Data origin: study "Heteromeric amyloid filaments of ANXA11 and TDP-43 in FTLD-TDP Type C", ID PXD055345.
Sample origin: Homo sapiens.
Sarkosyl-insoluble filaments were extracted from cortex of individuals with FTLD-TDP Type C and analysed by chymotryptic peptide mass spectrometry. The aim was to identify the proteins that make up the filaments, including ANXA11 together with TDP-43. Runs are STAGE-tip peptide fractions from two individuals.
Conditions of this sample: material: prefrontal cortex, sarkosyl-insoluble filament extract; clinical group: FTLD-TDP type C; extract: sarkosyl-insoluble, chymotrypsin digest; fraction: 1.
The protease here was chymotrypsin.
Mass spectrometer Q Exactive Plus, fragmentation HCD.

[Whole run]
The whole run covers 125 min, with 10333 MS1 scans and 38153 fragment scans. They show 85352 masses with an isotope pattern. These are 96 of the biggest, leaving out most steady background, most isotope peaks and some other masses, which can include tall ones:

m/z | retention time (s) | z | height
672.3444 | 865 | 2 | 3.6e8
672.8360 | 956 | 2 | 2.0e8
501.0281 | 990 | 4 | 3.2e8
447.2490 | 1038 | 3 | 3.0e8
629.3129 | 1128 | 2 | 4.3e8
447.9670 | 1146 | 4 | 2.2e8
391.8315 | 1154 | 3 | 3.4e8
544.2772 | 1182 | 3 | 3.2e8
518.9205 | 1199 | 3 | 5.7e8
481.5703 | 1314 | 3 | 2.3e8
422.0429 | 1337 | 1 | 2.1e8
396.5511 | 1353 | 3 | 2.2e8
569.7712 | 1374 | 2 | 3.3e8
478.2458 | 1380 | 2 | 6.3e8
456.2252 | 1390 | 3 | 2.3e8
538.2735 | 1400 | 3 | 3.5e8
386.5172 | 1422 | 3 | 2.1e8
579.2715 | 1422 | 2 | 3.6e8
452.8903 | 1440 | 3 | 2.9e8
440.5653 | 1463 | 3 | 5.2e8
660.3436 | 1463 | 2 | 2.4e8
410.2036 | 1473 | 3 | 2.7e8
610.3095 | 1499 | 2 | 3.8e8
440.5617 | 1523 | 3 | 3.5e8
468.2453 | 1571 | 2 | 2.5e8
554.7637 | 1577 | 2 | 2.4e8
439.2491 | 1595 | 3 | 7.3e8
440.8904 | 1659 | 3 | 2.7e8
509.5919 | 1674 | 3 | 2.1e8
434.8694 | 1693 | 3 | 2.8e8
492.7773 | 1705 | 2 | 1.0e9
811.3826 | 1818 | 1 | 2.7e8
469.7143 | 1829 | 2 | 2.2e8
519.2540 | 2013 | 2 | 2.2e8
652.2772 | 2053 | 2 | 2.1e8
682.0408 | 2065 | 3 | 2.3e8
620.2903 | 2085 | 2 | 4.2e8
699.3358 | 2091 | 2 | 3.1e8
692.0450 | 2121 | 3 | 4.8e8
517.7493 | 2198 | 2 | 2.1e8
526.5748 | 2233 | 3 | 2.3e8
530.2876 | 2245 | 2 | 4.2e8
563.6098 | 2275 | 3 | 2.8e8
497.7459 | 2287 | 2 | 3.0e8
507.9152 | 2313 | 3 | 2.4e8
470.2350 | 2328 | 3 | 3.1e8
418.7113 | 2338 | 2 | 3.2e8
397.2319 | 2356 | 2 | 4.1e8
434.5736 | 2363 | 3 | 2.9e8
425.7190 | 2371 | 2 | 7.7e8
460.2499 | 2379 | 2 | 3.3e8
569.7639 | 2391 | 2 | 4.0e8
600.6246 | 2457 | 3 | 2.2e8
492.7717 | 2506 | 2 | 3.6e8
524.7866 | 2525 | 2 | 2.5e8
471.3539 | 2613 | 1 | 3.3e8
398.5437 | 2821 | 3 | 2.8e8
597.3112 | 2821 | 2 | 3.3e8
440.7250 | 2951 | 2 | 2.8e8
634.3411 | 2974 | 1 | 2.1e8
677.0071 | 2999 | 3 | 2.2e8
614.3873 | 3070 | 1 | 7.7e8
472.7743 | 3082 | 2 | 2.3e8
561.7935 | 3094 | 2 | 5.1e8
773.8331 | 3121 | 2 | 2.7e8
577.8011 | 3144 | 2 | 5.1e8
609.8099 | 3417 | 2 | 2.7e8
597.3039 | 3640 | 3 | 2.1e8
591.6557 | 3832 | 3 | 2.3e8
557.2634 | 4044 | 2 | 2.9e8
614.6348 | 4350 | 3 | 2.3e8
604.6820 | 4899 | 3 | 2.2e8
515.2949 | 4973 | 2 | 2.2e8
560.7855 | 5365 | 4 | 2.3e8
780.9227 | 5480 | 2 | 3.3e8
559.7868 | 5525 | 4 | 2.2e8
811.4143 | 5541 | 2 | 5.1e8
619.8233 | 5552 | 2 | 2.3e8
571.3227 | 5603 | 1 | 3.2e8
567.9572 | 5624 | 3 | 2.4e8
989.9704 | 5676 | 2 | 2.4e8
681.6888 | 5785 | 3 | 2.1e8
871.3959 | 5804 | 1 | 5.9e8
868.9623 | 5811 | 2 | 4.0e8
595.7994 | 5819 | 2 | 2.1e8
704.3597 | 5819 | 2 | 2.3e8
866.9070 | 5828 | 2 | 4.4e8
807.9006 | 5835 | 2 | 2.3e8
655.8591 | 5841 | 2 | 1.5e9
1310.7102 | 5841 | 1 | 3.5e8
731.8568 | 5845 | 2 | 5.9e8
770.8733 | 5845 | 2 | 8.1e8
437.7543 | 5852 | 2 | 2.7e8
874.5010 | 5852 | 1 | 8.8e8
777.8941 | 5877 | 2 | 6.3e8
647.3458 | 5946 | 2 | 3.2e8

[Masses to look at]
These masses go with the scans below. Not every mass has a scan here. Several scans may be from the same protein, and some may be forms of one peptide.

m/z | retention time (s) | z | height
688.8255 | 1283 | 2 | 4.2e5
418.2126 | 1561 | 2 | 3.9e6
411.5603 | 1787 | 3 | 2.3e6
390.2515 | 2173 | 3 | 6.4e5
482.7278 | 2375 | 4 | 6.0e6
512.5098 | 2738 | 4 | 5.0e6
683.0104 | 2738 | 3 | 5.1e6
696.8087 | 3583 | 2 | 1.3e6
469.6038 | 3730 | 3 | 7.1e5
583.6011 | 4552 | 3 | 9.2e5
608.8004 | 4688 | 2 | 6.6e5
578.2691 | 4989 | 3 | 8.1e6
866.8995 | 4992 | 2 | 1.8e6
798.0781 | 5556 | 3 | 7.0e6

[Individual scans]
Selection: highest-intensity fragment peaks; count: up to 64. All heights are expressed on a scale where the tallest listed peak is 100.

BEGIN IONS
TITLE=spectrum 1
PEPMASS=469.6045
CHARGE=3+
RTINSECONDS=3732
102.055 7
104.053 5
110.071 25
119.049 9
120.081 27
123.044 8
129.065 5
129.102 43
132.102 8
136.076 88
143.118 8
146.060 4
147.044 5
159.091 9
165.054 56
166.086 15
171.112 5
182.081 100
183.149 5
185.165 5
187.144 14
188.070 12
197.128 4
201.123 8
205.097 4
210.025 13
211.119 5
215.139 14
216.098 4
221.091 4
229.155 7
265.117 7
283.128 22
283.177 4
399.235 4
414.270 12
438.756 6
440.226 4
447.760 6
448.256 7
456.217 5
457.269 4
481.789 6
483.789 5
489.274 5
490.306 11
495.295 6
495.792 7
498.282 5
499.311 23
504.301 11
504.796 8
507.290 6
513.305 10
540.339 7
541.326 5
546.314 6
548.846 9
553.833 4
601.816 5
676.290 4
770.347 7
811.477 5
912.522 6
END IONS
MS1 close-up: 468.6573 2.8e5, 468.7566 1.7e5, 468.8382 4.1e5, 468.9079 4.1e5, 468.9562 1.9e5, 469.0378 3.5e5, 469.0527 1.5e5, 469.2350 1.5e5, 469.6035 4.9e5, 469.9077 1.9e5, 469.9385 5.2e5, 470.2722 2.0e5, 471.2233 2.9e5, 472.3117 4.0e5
Peptide call: ELRKGINTLVTY (prob. 0.99)
Source protein: Cytochrome c oxidase subunit 5A, mitochondrial (COX5A, P20674)
Ion assignments:
mz,ion
182.081,y1
283.128,y2
504.796,y9²⁺
399.235,b3
811.477,b7
912.522,b8
513.305,b9²⁺
265.117,y2-H2O
495.792,y9-H2O²⁺
447.760,b8-H2O²⁺
448.256,b8-NH3²⁺
504.301,b9-H2O²⁺
553.833,b10-H2O²⁺
102.055,a1
215.139,a2
136.076,Y immonium

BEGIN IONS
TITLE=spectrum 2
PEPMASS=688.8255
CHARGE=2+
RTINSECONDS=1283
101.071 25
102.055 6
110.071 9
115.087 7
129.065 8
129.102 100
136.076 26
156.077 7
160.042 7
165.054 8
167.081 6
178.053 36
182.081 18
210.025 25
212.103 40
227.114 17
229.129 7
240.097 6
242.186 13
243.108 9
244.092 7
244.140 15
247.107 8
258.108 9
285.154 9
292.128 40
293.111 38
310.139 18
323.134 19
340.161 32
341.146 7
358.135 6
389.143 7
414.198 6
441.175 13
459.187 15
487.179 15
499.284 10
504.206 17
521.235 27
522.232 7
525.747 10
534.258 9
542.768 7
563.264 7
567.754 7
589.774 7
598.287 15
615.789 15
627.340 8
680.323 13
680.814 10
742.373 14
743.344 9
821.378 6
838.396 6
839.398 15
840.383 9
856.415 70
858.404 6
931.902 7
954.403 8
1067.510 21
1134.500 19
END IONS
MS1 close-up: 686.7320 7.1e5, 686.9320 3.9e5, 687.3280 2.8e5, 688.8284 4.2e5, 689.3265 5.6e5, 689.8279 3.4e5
Peptide call: LKGAEQDNPNQY (prob. 0.99)
Source protein: 4'-phosphopantetheine phosphatase (PANK4, Q9NVE7)
Ion assignments:
mz,ion
182.081,y1
310.139,y2
521.235,y4
242.186,b2
499.284,b5
627.340,b6
742.373,b7
856.415,b8
1067.510,b10
534.258,b10²⁺
598.287,b11²⁺
292.128,y2-H2O
293.111,y2-NH3
504.206,y4-NH3
838.396,b8-H2O
525.747,b10-NH3²⁺
589.774,b11-NH3²⁺
240.097,internal GAE-H2O
258.108,internal GAE
340.161,internal PNQ
358.135,internal QDN
441.175,internal DNPN
487.179,internal EQDN
101.071,Q immonium
102.055,E immonium
136.076,Y immonium

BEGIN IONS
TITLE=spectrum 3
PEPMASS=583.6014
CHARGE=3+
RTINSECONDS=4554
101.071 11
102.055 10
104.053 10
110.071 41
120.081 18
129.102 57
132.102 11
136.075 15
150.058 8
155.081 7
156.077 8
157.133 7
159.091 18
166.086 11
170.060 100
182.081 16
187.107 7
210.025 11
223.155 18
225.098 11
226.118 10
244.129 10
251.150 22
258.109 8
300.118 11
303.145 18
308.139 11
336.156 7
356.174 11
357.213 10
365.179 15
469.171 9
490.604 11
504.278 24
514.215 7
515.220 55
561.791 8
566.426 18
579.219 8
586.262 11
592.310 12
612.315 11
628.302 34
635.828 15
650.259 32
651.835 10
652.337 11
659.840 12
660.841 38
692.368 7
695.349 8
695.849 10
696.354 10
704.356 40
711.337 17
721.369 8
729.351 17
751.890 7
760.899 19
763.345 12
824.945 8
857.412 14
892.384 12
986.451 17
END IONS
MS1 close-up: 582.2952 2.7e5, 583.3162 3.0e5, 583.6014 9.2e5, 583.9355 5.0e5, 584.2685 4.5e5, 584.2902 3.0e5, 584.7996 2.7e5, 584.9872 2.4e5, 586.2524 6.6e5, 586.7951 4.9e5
Peptide call: RDQDLTQEIAM[Oxidation]EHF (prob. 0.99)
Source protein: A-kinase anchor protein 8-like (AKAP8L, Q9ULX6)
Ion assignments:
mz,ion
166.086,y1
303.145,y2
579.219,y4
650.259,y5
763.345,y6
892.384,y7
515.220,b4
628.302,b5
729.351,b6
365.179,b6²⁺
857.412,b7
986.451,b8
586.262,y5-CH4SO
711.337,b6-H2O
356.174,b6-H2O²⁺
101.071,Q immonium
102.055,E immonium
104.053,M immonium
110.071,H immonium
120.081,F immonium

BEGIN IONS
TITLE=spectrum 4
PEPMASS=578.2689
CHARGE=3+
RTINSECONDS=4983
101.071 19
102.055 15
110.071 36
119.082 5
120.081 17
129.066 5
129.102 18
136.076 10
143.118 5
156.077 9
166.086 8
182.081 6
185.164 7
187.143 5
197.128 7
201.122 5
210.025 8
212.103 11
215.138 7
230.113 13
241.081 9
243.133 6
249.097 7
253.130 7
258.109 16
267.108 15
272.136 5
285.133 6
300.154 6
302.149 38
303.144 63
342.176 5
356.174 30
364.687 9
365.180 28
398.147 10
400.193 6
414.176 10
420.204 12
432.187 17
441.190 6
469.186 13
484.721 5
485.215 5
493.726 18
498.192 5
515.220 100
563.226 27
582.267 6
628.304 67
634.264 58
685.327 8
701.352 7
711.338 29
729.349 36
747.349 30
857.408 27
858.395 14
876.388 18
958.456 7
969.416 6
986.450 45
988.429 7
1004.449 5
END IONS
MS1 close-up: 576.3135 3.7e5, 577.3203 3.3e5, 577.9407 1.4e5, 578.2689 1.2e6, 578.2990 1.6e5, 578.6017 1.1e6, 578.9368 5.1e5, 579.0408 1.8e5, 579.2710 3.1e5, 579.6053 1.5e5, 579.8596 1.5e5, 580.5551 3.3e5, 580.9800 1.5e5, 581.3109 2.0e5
Against scan 3, this peptide measures about 16.00 Da lighter. Shared peaks include scan 3's b4, b5, b6, b6²⁺, b7, b8, y1 and y2. Shifted by that mass: that scan's y4 to 563.226, y5 to 634.264, y6 to 747.349, y7 to 876.388.
Peptide call: RDQDLTQEIAMEHF (prob. 0.99)
Source protein: A-kinase anchor protein 8-like (AKAP8L, Q9ULX6)
Ion assignments:
mz,ion
166.086,y1
303.144,y2
432.187,y3
563.226,y4
634.264,y5
747.349,y6
876.388,y7
1004.449,y8
272.136,b2
400.193,b3
515.220,b4
628.304,b5
729.349,b6
365.180,b6²⁺
857.408,b7
986.450,b8
493.726,b8²⁺
285.133,y2-H2O
414.176,y3-H2O
498.192,b4-NH3
711.338,b6-H2O
356.174,b6-H2O²⁺
420.204,b7-H2O²⁺
969.416,b8-NH3
484.721,b8-H2O²⁺
485.215,b8-NH3²⁺
701.352,a6
958.456,a8
187.143,internal LT-CO
197.128,internal LT-H2O
212.103,internal TQ-H2O
215.138,internal LT
230.113,internal TQ
243.133,internal EI
249.097,internal EH-H2O
258.109,internal QE
267.108,internal EH
398.147,internal MEH
469.186,internal AMEH
101.071,Q immonium
102.055,E immonium
110.071,H immonium
120.081,F immonium

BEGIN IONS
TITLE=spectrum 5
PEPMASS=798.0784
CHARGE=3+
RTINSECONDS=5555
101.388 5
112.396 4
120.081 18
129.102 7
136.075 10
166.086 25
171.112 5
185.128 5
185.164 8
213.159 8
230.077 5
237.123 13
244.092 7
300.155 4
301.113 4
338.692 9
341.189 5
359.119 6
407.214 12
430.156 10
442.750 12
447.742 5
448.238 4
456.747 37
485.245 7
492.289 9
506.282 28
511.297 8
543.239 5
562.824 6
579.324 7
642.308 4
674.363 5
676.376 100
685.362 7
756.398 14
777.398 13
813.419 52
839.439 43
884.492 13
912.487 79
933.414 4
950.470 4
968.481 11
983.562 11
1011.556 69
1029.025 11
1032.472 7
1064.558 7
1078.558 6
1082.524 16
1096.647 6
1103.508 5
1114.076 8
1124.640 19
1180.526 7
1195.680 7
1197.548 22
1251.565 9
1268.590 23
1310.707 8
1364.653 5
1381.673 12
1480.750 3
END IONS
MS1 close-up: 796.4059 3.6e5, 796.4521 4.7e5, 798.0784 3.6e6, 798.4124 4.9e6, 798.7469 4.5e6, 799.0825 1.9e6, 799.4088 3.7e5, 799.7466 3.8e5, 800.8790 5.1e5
Peptide call: VRNDSLAGVVIADNEYPSRVAF (prob. 0.99)
Source protein: Synaptobrevin homolog YKT6 (YKT6, O15498)
Ion assignments:
mz,ion
166.086,y1
237.123,y2
492.289,y4
579.324,y5
676.376,y6
338.692,y6²⁺
839.439,y7
968.481,y8
1082.524,y9
1197.548,y10
1268.590,y11
1381.673,y12
1480.750,y13
485.245,b4
685.362,b6
756.398,b7
813.419,b8
407.214,b8²⁺
912.487,b9
456.747,b9²⁺
1011.556,b10
506.282,b10²⁺
1124.640,b11
562.824,b11²⁺
1195.680,b12
1310.707,b13
777.398,b15²⁺
1029.025,b19²⁺
1078.558,b20²⁺
1114.076,b21²⁺
950.470,y8-H2O
1180.526,y10-NH3
1251.565,y11-NH3
1364.653,y12-NH3
120.081,b2-NH3²⁺
447.742,b9-H2O²⁺
448.238,b9-NH3²⁺
884.492,a9
983.562,a10
1096.647,a11
171.112,internal VA
185.128,internal LA
185.164,internal VI-CO
213.159,internal VI
230.077,internal ND
244.092,internal NE
300.155,internal IAD
301.113,internal ADN
341.189,internal PSR
359.119,internal DNE
430.156,internal ADNE
511.297,internal PSRVA
136.075,Y immonium

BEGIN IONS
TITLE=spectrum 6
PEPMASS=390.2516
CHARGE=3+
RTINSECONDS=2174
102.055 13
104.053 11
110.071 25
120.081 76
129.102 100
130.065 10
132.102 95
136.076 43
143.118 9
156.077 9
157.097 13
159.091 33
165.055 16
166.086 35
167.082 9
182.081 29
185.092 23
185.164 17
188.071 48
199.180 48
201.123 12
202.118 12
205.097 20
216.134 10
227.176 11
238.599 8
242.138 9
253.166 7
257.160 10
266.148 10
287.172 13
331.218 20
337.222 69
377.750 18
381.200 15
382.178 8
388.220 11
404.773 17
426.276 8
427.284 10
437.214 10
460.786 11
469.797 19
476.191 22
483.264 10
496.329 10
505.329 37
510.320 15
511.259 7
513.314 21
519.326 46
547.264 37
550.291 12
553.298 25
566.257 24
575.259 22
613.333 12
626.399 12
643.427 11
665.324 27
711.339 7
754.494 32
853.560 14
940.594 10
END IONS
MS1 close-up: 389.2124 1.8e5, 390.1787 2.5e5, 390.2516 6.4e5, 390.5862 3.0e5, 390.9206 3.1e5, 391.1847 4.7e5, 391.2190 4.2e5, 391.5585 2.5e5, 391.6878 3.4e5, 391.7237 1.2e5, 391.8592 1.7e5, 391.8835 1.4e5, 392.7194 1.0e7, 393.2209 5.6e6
Peptide call: LRKDLKPSVL (prob. 0.99)
Source protein: Ubiquitin-protein ligase E3B (UBE3B, Q7Z3V4)
Ion assignments:
mz,ion
132.102,y1
513.314,b4
257.160,b4²⁺
626.399,b5
754.494,b6
377.750,b6²⁺
426.276,b7²⁺
469.797,b8²⁺
519.326,b9²⁺
253.166,b2-NH3
460.786,b8-H2O²⁺
510.320,b9-H2O²⁺

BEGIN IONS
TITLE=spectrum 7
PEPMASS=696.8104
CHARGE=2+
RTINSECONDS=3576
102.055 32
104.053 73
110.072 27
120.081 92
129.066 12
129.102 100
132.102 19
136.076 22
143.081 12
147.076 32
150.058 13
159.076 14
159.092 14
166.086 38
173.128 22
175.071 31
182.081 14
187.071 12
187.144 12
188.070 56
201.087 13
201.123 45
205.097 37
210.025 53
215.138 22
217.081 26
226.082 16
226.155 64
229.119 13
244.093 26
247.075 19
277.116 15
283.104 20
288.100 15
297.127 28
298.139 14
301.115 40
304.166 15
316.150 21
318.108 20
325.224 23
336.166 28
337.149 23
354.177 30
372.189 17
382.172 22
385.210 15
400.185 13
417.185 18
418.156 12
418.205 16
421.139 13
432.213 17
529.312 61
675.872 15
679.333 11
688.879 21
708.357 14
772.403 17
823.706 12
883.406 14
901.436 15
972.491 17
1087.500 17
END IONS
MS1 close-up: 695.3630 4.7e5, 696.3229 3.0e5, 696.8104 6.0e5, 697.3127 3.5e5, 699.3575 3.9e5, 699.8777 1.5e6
Peptide call: SSMDAENEPKVW (prob. 0.99)
Source protein: Ubiquitin-protein ligase E3B (UBE3B, Q7Z3V4)
Ion assignments:
mz,ion
205.097,y1
304.166,y2
529.312,y4
772.403,y6
901.436,y7
972.491,y8
1087.500,y9
175.071,b2
421.139,b4
288.100,b3-H2O
147.076,a2
325.224,internal PKV
102.055,E immonium
104.053,M immonium
159.092,W immonium

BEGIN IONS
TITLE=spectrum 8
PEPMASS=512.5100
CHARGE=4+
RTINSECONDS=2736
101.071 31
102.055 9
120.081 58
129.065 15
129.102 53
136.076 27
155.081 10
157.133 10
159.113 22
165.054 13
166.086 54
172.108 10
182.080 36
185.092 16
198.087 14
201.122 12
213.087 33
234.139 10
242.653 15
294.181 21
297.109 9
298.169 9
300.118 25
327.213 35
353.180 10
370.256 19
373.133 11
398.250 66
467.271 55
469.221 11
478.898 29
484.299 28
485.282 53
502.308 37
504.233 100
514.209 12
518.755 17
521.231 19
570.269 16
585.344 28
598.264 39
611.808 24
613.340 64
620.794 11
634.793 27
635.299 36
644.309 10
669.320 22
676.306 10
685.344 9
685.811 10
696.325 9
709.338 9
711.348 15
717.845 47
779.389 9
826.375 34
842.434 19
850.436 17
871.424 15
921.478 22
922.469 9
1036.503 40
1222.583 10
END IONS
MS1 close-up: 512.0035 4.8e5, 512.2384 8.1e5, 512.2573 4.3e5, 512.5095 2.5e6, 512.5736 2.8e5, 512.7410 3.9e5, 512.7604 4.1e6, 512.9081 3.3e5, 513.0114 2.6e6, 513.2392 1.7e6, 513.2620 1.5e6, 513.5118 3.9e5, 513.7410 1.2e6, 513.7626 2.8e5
Peptide call: RAVASQPDSVDAAERAEKF (prob. 0.99)
Source protein: 4'-phosphopantetheine phosphatase (PANK4, Q9NVE7)
Ion assignments:
mz,ion
166.086,y1
294.181,y2
850.436,y7
921.478,y8
1036.503,y9
518.755,y9²⁺
611.808,y11²⁺
669.320,y12²⁺
717.845,y13²⁺
478.898,y13³⁺
327.213,b3
398.250,b4
485.282,b5
613.340,b6
709.338,y13-NH3²⁺
467.271,b5-H2O
234.139,b5-H2O²⁺
298.169,b6-H2O²⁺
370.256,a4
585.344,a6
185.092,internal PD-CO
213.087,internal PD
300.118,internal PDS
514.209,internal PDSVD
101.071,Q immonium
102.055,E immonium
120.081,F immonium

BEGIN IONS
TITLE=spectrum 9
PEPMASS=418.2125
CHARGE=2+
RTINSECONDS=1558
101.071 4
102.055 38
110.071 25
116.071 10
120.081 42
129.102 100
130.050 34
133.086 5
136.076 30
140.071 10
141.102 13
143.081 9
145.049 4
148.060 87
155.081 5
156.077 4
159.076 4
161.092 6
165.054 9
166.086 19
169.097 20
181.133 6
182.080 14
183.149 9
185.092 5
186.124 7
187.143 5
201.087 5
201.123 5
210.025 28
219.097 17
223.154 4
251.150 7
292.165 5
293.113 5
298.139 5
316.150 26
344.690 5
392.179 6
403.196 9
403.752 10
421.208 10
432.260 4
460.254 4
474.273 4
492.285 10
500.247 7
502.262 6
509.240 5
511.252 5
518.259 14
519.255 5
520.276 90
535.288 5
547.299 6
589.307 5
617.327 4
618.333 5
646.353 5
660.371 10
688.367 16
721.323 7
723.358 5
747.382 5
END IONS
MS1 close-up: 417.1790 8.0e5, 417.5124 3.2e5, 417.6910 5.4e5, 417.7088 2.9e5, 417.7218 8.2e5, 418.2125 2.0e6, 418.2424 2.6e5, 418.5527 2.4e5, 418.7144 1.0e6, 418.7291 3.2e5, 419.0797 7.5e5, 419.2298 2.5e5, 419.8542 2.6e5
Peptide call: KYEVPAE (prob. 0.99)
Source protein: 4'-phosphopantetheine phosphatase (PANK4, Q9NVE7)
Ion assignments:
mz,ion
148.060,y1
219.097,y2
316.150,y3
292.165,b2
421.208,b3
520.276,b4
617.327,b5
688.367,b6
344.690,b6²⁺
130.050,y1-H2O
201.087,y2-H2O
298.139,y3-H2O
403.196,b3-H2O
502.262,b4-H2O
660.371,a6
392.179,internal YEV
102.055,E immonium
136.076,Y immonium

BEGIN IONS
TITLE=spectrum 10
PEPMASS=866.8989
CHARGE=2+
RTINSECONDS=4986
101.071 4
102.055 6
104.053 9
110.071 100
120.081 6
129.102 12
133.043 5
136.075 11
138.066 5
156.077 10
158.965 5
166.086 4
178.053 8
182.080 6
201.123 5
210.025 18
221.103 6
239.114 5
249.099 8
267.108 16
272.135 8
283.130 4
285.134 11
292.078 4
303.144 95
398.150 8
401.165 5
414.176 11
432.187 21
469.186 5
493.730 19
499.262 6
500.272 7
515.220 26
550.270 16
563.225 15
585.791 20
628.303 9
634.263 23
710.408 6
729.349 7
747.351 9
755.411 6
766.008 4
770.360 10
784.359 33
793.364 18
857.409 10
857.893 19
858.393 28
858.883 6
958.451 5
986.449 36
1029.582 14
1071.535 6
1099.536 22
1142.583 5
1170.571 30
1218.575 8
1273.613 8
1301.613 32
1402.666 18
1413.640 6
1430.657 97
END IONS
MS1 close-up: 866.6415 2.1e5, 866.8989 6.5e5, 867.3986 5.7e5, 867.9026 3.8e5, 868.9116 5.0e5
Same neutral mass as scan 4, at another charge and at about the same time. Shared peaks include scan 4's b8, b8²⁺, y1, y2, y3, y4, y5 and y6.
Peptide call: RDQDLTQEIAMEHF (prob. 0.99)
Source protein: A-kinase anchor protein 8-like (AKAP8L, Q9ULX6)
Ion assignments:
mz,ion
166.086,y1
303.144,y2
432.187,y3
563.225,y4
634.263,y5
747.351,y6
1218.575,y10
272.135,b2
515.220,b4
628.303,b5
729.349,b6
857.409,b7
986.449,b8
493.730,b8²⁺
1099.536,b9
550.270,b9²⁺
1170.571,b10
585.791,b10²⁺
1301.613,b11
1430.657,b12
784.359,b13²⁺
285.134,y2-H2O
414.176,y3-H2O
1413.640,b12-NH3
958.451,a8
1071.535,a9
1142.583,a10
1273.613,a11
1402.666,a12
857.893,p-H2O²⁺
858.393,p-NH3²⁺
239.114,internal EH-CO
249.099,internal EH-H2O
267.108,internal EH
398.150,internal MEH
469.186,internal AMEH
101.071,Q immonium
102.055,E immonium
104.053,M immonium
110.071,H immonium
120.081,F immonium

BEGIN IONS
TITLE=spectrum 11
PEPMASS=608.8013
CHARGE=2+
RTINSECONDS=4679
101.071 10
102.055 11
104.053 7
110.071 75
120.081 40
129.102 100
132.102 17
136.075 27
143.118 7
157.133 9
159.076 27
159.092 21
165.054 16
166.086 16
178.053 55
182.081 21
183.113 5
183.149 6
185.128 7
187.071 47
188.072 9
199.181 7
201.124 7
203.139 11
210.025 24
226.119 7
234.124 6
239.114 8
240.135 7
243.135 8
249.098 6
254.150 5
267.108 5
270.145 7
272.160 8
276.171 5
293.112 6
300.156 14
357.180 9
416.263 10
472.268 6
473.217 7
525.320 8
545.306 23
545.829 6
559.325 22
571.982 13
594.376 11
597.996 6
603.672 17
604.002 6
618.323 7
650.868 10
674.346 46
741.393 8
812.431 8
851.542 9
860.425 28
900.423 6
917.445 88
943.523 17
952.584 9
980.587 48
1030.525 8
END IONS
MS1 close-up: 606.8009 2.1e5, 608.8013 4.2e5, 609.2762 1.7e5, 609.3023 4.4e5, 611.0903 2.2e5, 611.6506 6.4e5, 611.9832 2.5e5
Peptide call: DALGWEERQL (prob. 0.99)
Source protein: 4'-phosphopantetheine phosphatase (PANK4, Q9NVE7)
Ion assignments:
mz,ion
132.102,y1
416.263,y3
545.306,y4
674.346,y5
860.425,y6
917.445,y7
1030.525,y8
187.071,b2
300.156,b3
357.180,b4
243.135,y2-NH3
900.423,y7-NH3
159.076,a2
272.160,a3
101.071,Q immonium
102.055,E immonium
159.092,W immonium

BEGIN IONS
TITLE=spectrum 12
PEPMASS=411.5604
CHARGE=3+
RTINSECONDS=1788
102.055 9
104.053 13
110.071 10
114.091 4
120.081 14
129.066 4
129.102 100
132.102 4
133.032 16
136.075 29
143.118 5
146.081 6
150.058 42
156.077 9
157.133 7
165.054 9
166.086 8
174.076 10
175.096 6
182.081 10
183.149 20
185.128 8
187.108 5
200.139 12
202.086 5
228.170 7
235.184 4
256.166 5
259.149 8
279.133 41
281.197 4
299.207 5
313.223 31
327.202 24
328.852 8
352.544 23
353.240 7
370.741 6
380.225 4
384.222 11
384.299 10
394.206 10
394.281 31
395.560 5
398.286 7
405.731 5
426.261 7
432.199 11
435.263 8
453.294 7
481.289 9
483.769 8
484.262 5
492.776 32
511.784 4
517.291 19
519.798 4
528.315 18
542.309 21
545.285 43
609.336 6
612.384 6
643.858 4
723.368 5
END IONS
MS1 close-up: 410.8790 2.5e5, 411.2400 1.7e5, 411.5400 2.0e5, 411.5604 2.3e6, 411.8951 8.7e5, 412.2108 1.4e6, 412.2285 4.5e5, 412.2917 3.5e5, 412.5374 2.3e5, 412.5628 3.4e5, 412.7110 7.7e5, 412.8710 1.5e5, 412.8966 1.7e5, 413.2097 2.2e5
Peptide call: RLKVDKEDVM (prob. 0.99)
Source protein: 4'-phosphopantetheine phosphatase (PANK4, Q9NVE7)
Ion assignments:
mz,ion
150.058,y1
279.133,y7³⁺
398.286,b3
612.384,b5
370.741,b6²⁺
435.263,b7²⁺
492.776,b8²⁺
542.309,b9²⁺
426.261,b7-H2O²⁺
483.769,b8-H2O²⁺
484.262,b8-NH3²⁺
102.055,E immonium
104.053,M immonium

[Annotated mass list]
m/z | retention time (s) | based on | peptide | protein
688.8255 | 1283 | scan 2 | LKGAEQDNPNQY | PANK4
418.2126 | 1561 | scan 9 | KYEVPAE | PANK4
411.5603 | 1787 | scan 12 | RLKVDKEDVM | PANK4
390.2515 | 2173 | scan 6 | LRKDLKPSVL | UBE3B
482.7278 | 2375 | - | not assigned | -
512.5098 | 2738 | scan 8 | RAVASQPDSVDAAERAEKF | PANK4
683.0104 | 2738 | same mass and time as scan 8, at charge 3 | RAVASQPDSVDAAERAEKF | PANK4
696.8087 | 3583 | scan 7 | SSMDAENEPKVW | UBE3B
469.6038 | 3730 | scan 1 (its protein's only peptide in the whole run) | ELRKGINTLVTY | COX5A (rests on one peptide)
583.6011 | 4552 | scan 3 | RDQDLTQEIAM[Oxidation]EHF | AKAP8L
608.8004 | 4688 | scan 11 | DALGWEERQL | PANK4
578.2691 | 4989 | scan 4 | RDQDLTQEIAMEHF | AKAP8L
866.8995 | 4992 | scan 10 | RDQDLTQEIAMEHF | AKAP8L
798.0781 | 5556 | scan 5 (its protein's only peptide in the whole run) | VRNDSLAGVVIADNEYPSRVAF | YKT6 (rests on one peptide)

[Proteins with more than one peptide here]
- Scans 2, 8, 9, 11 and 12: 5 peptides of 4'-phosphopantetheine phosphatase (PANK4, Q9NVE7). These scans cover residues 139-148, 366-377, 462-480, 546-555 and 767-773 of its 773 residues.
- Scans 6 and 7: 2 peptides of Ubiquitin-protein ligase E3B (UBE3B, Q7Z3V4). These scans cover residues 105-116 and 617-626 of its 1068 residues.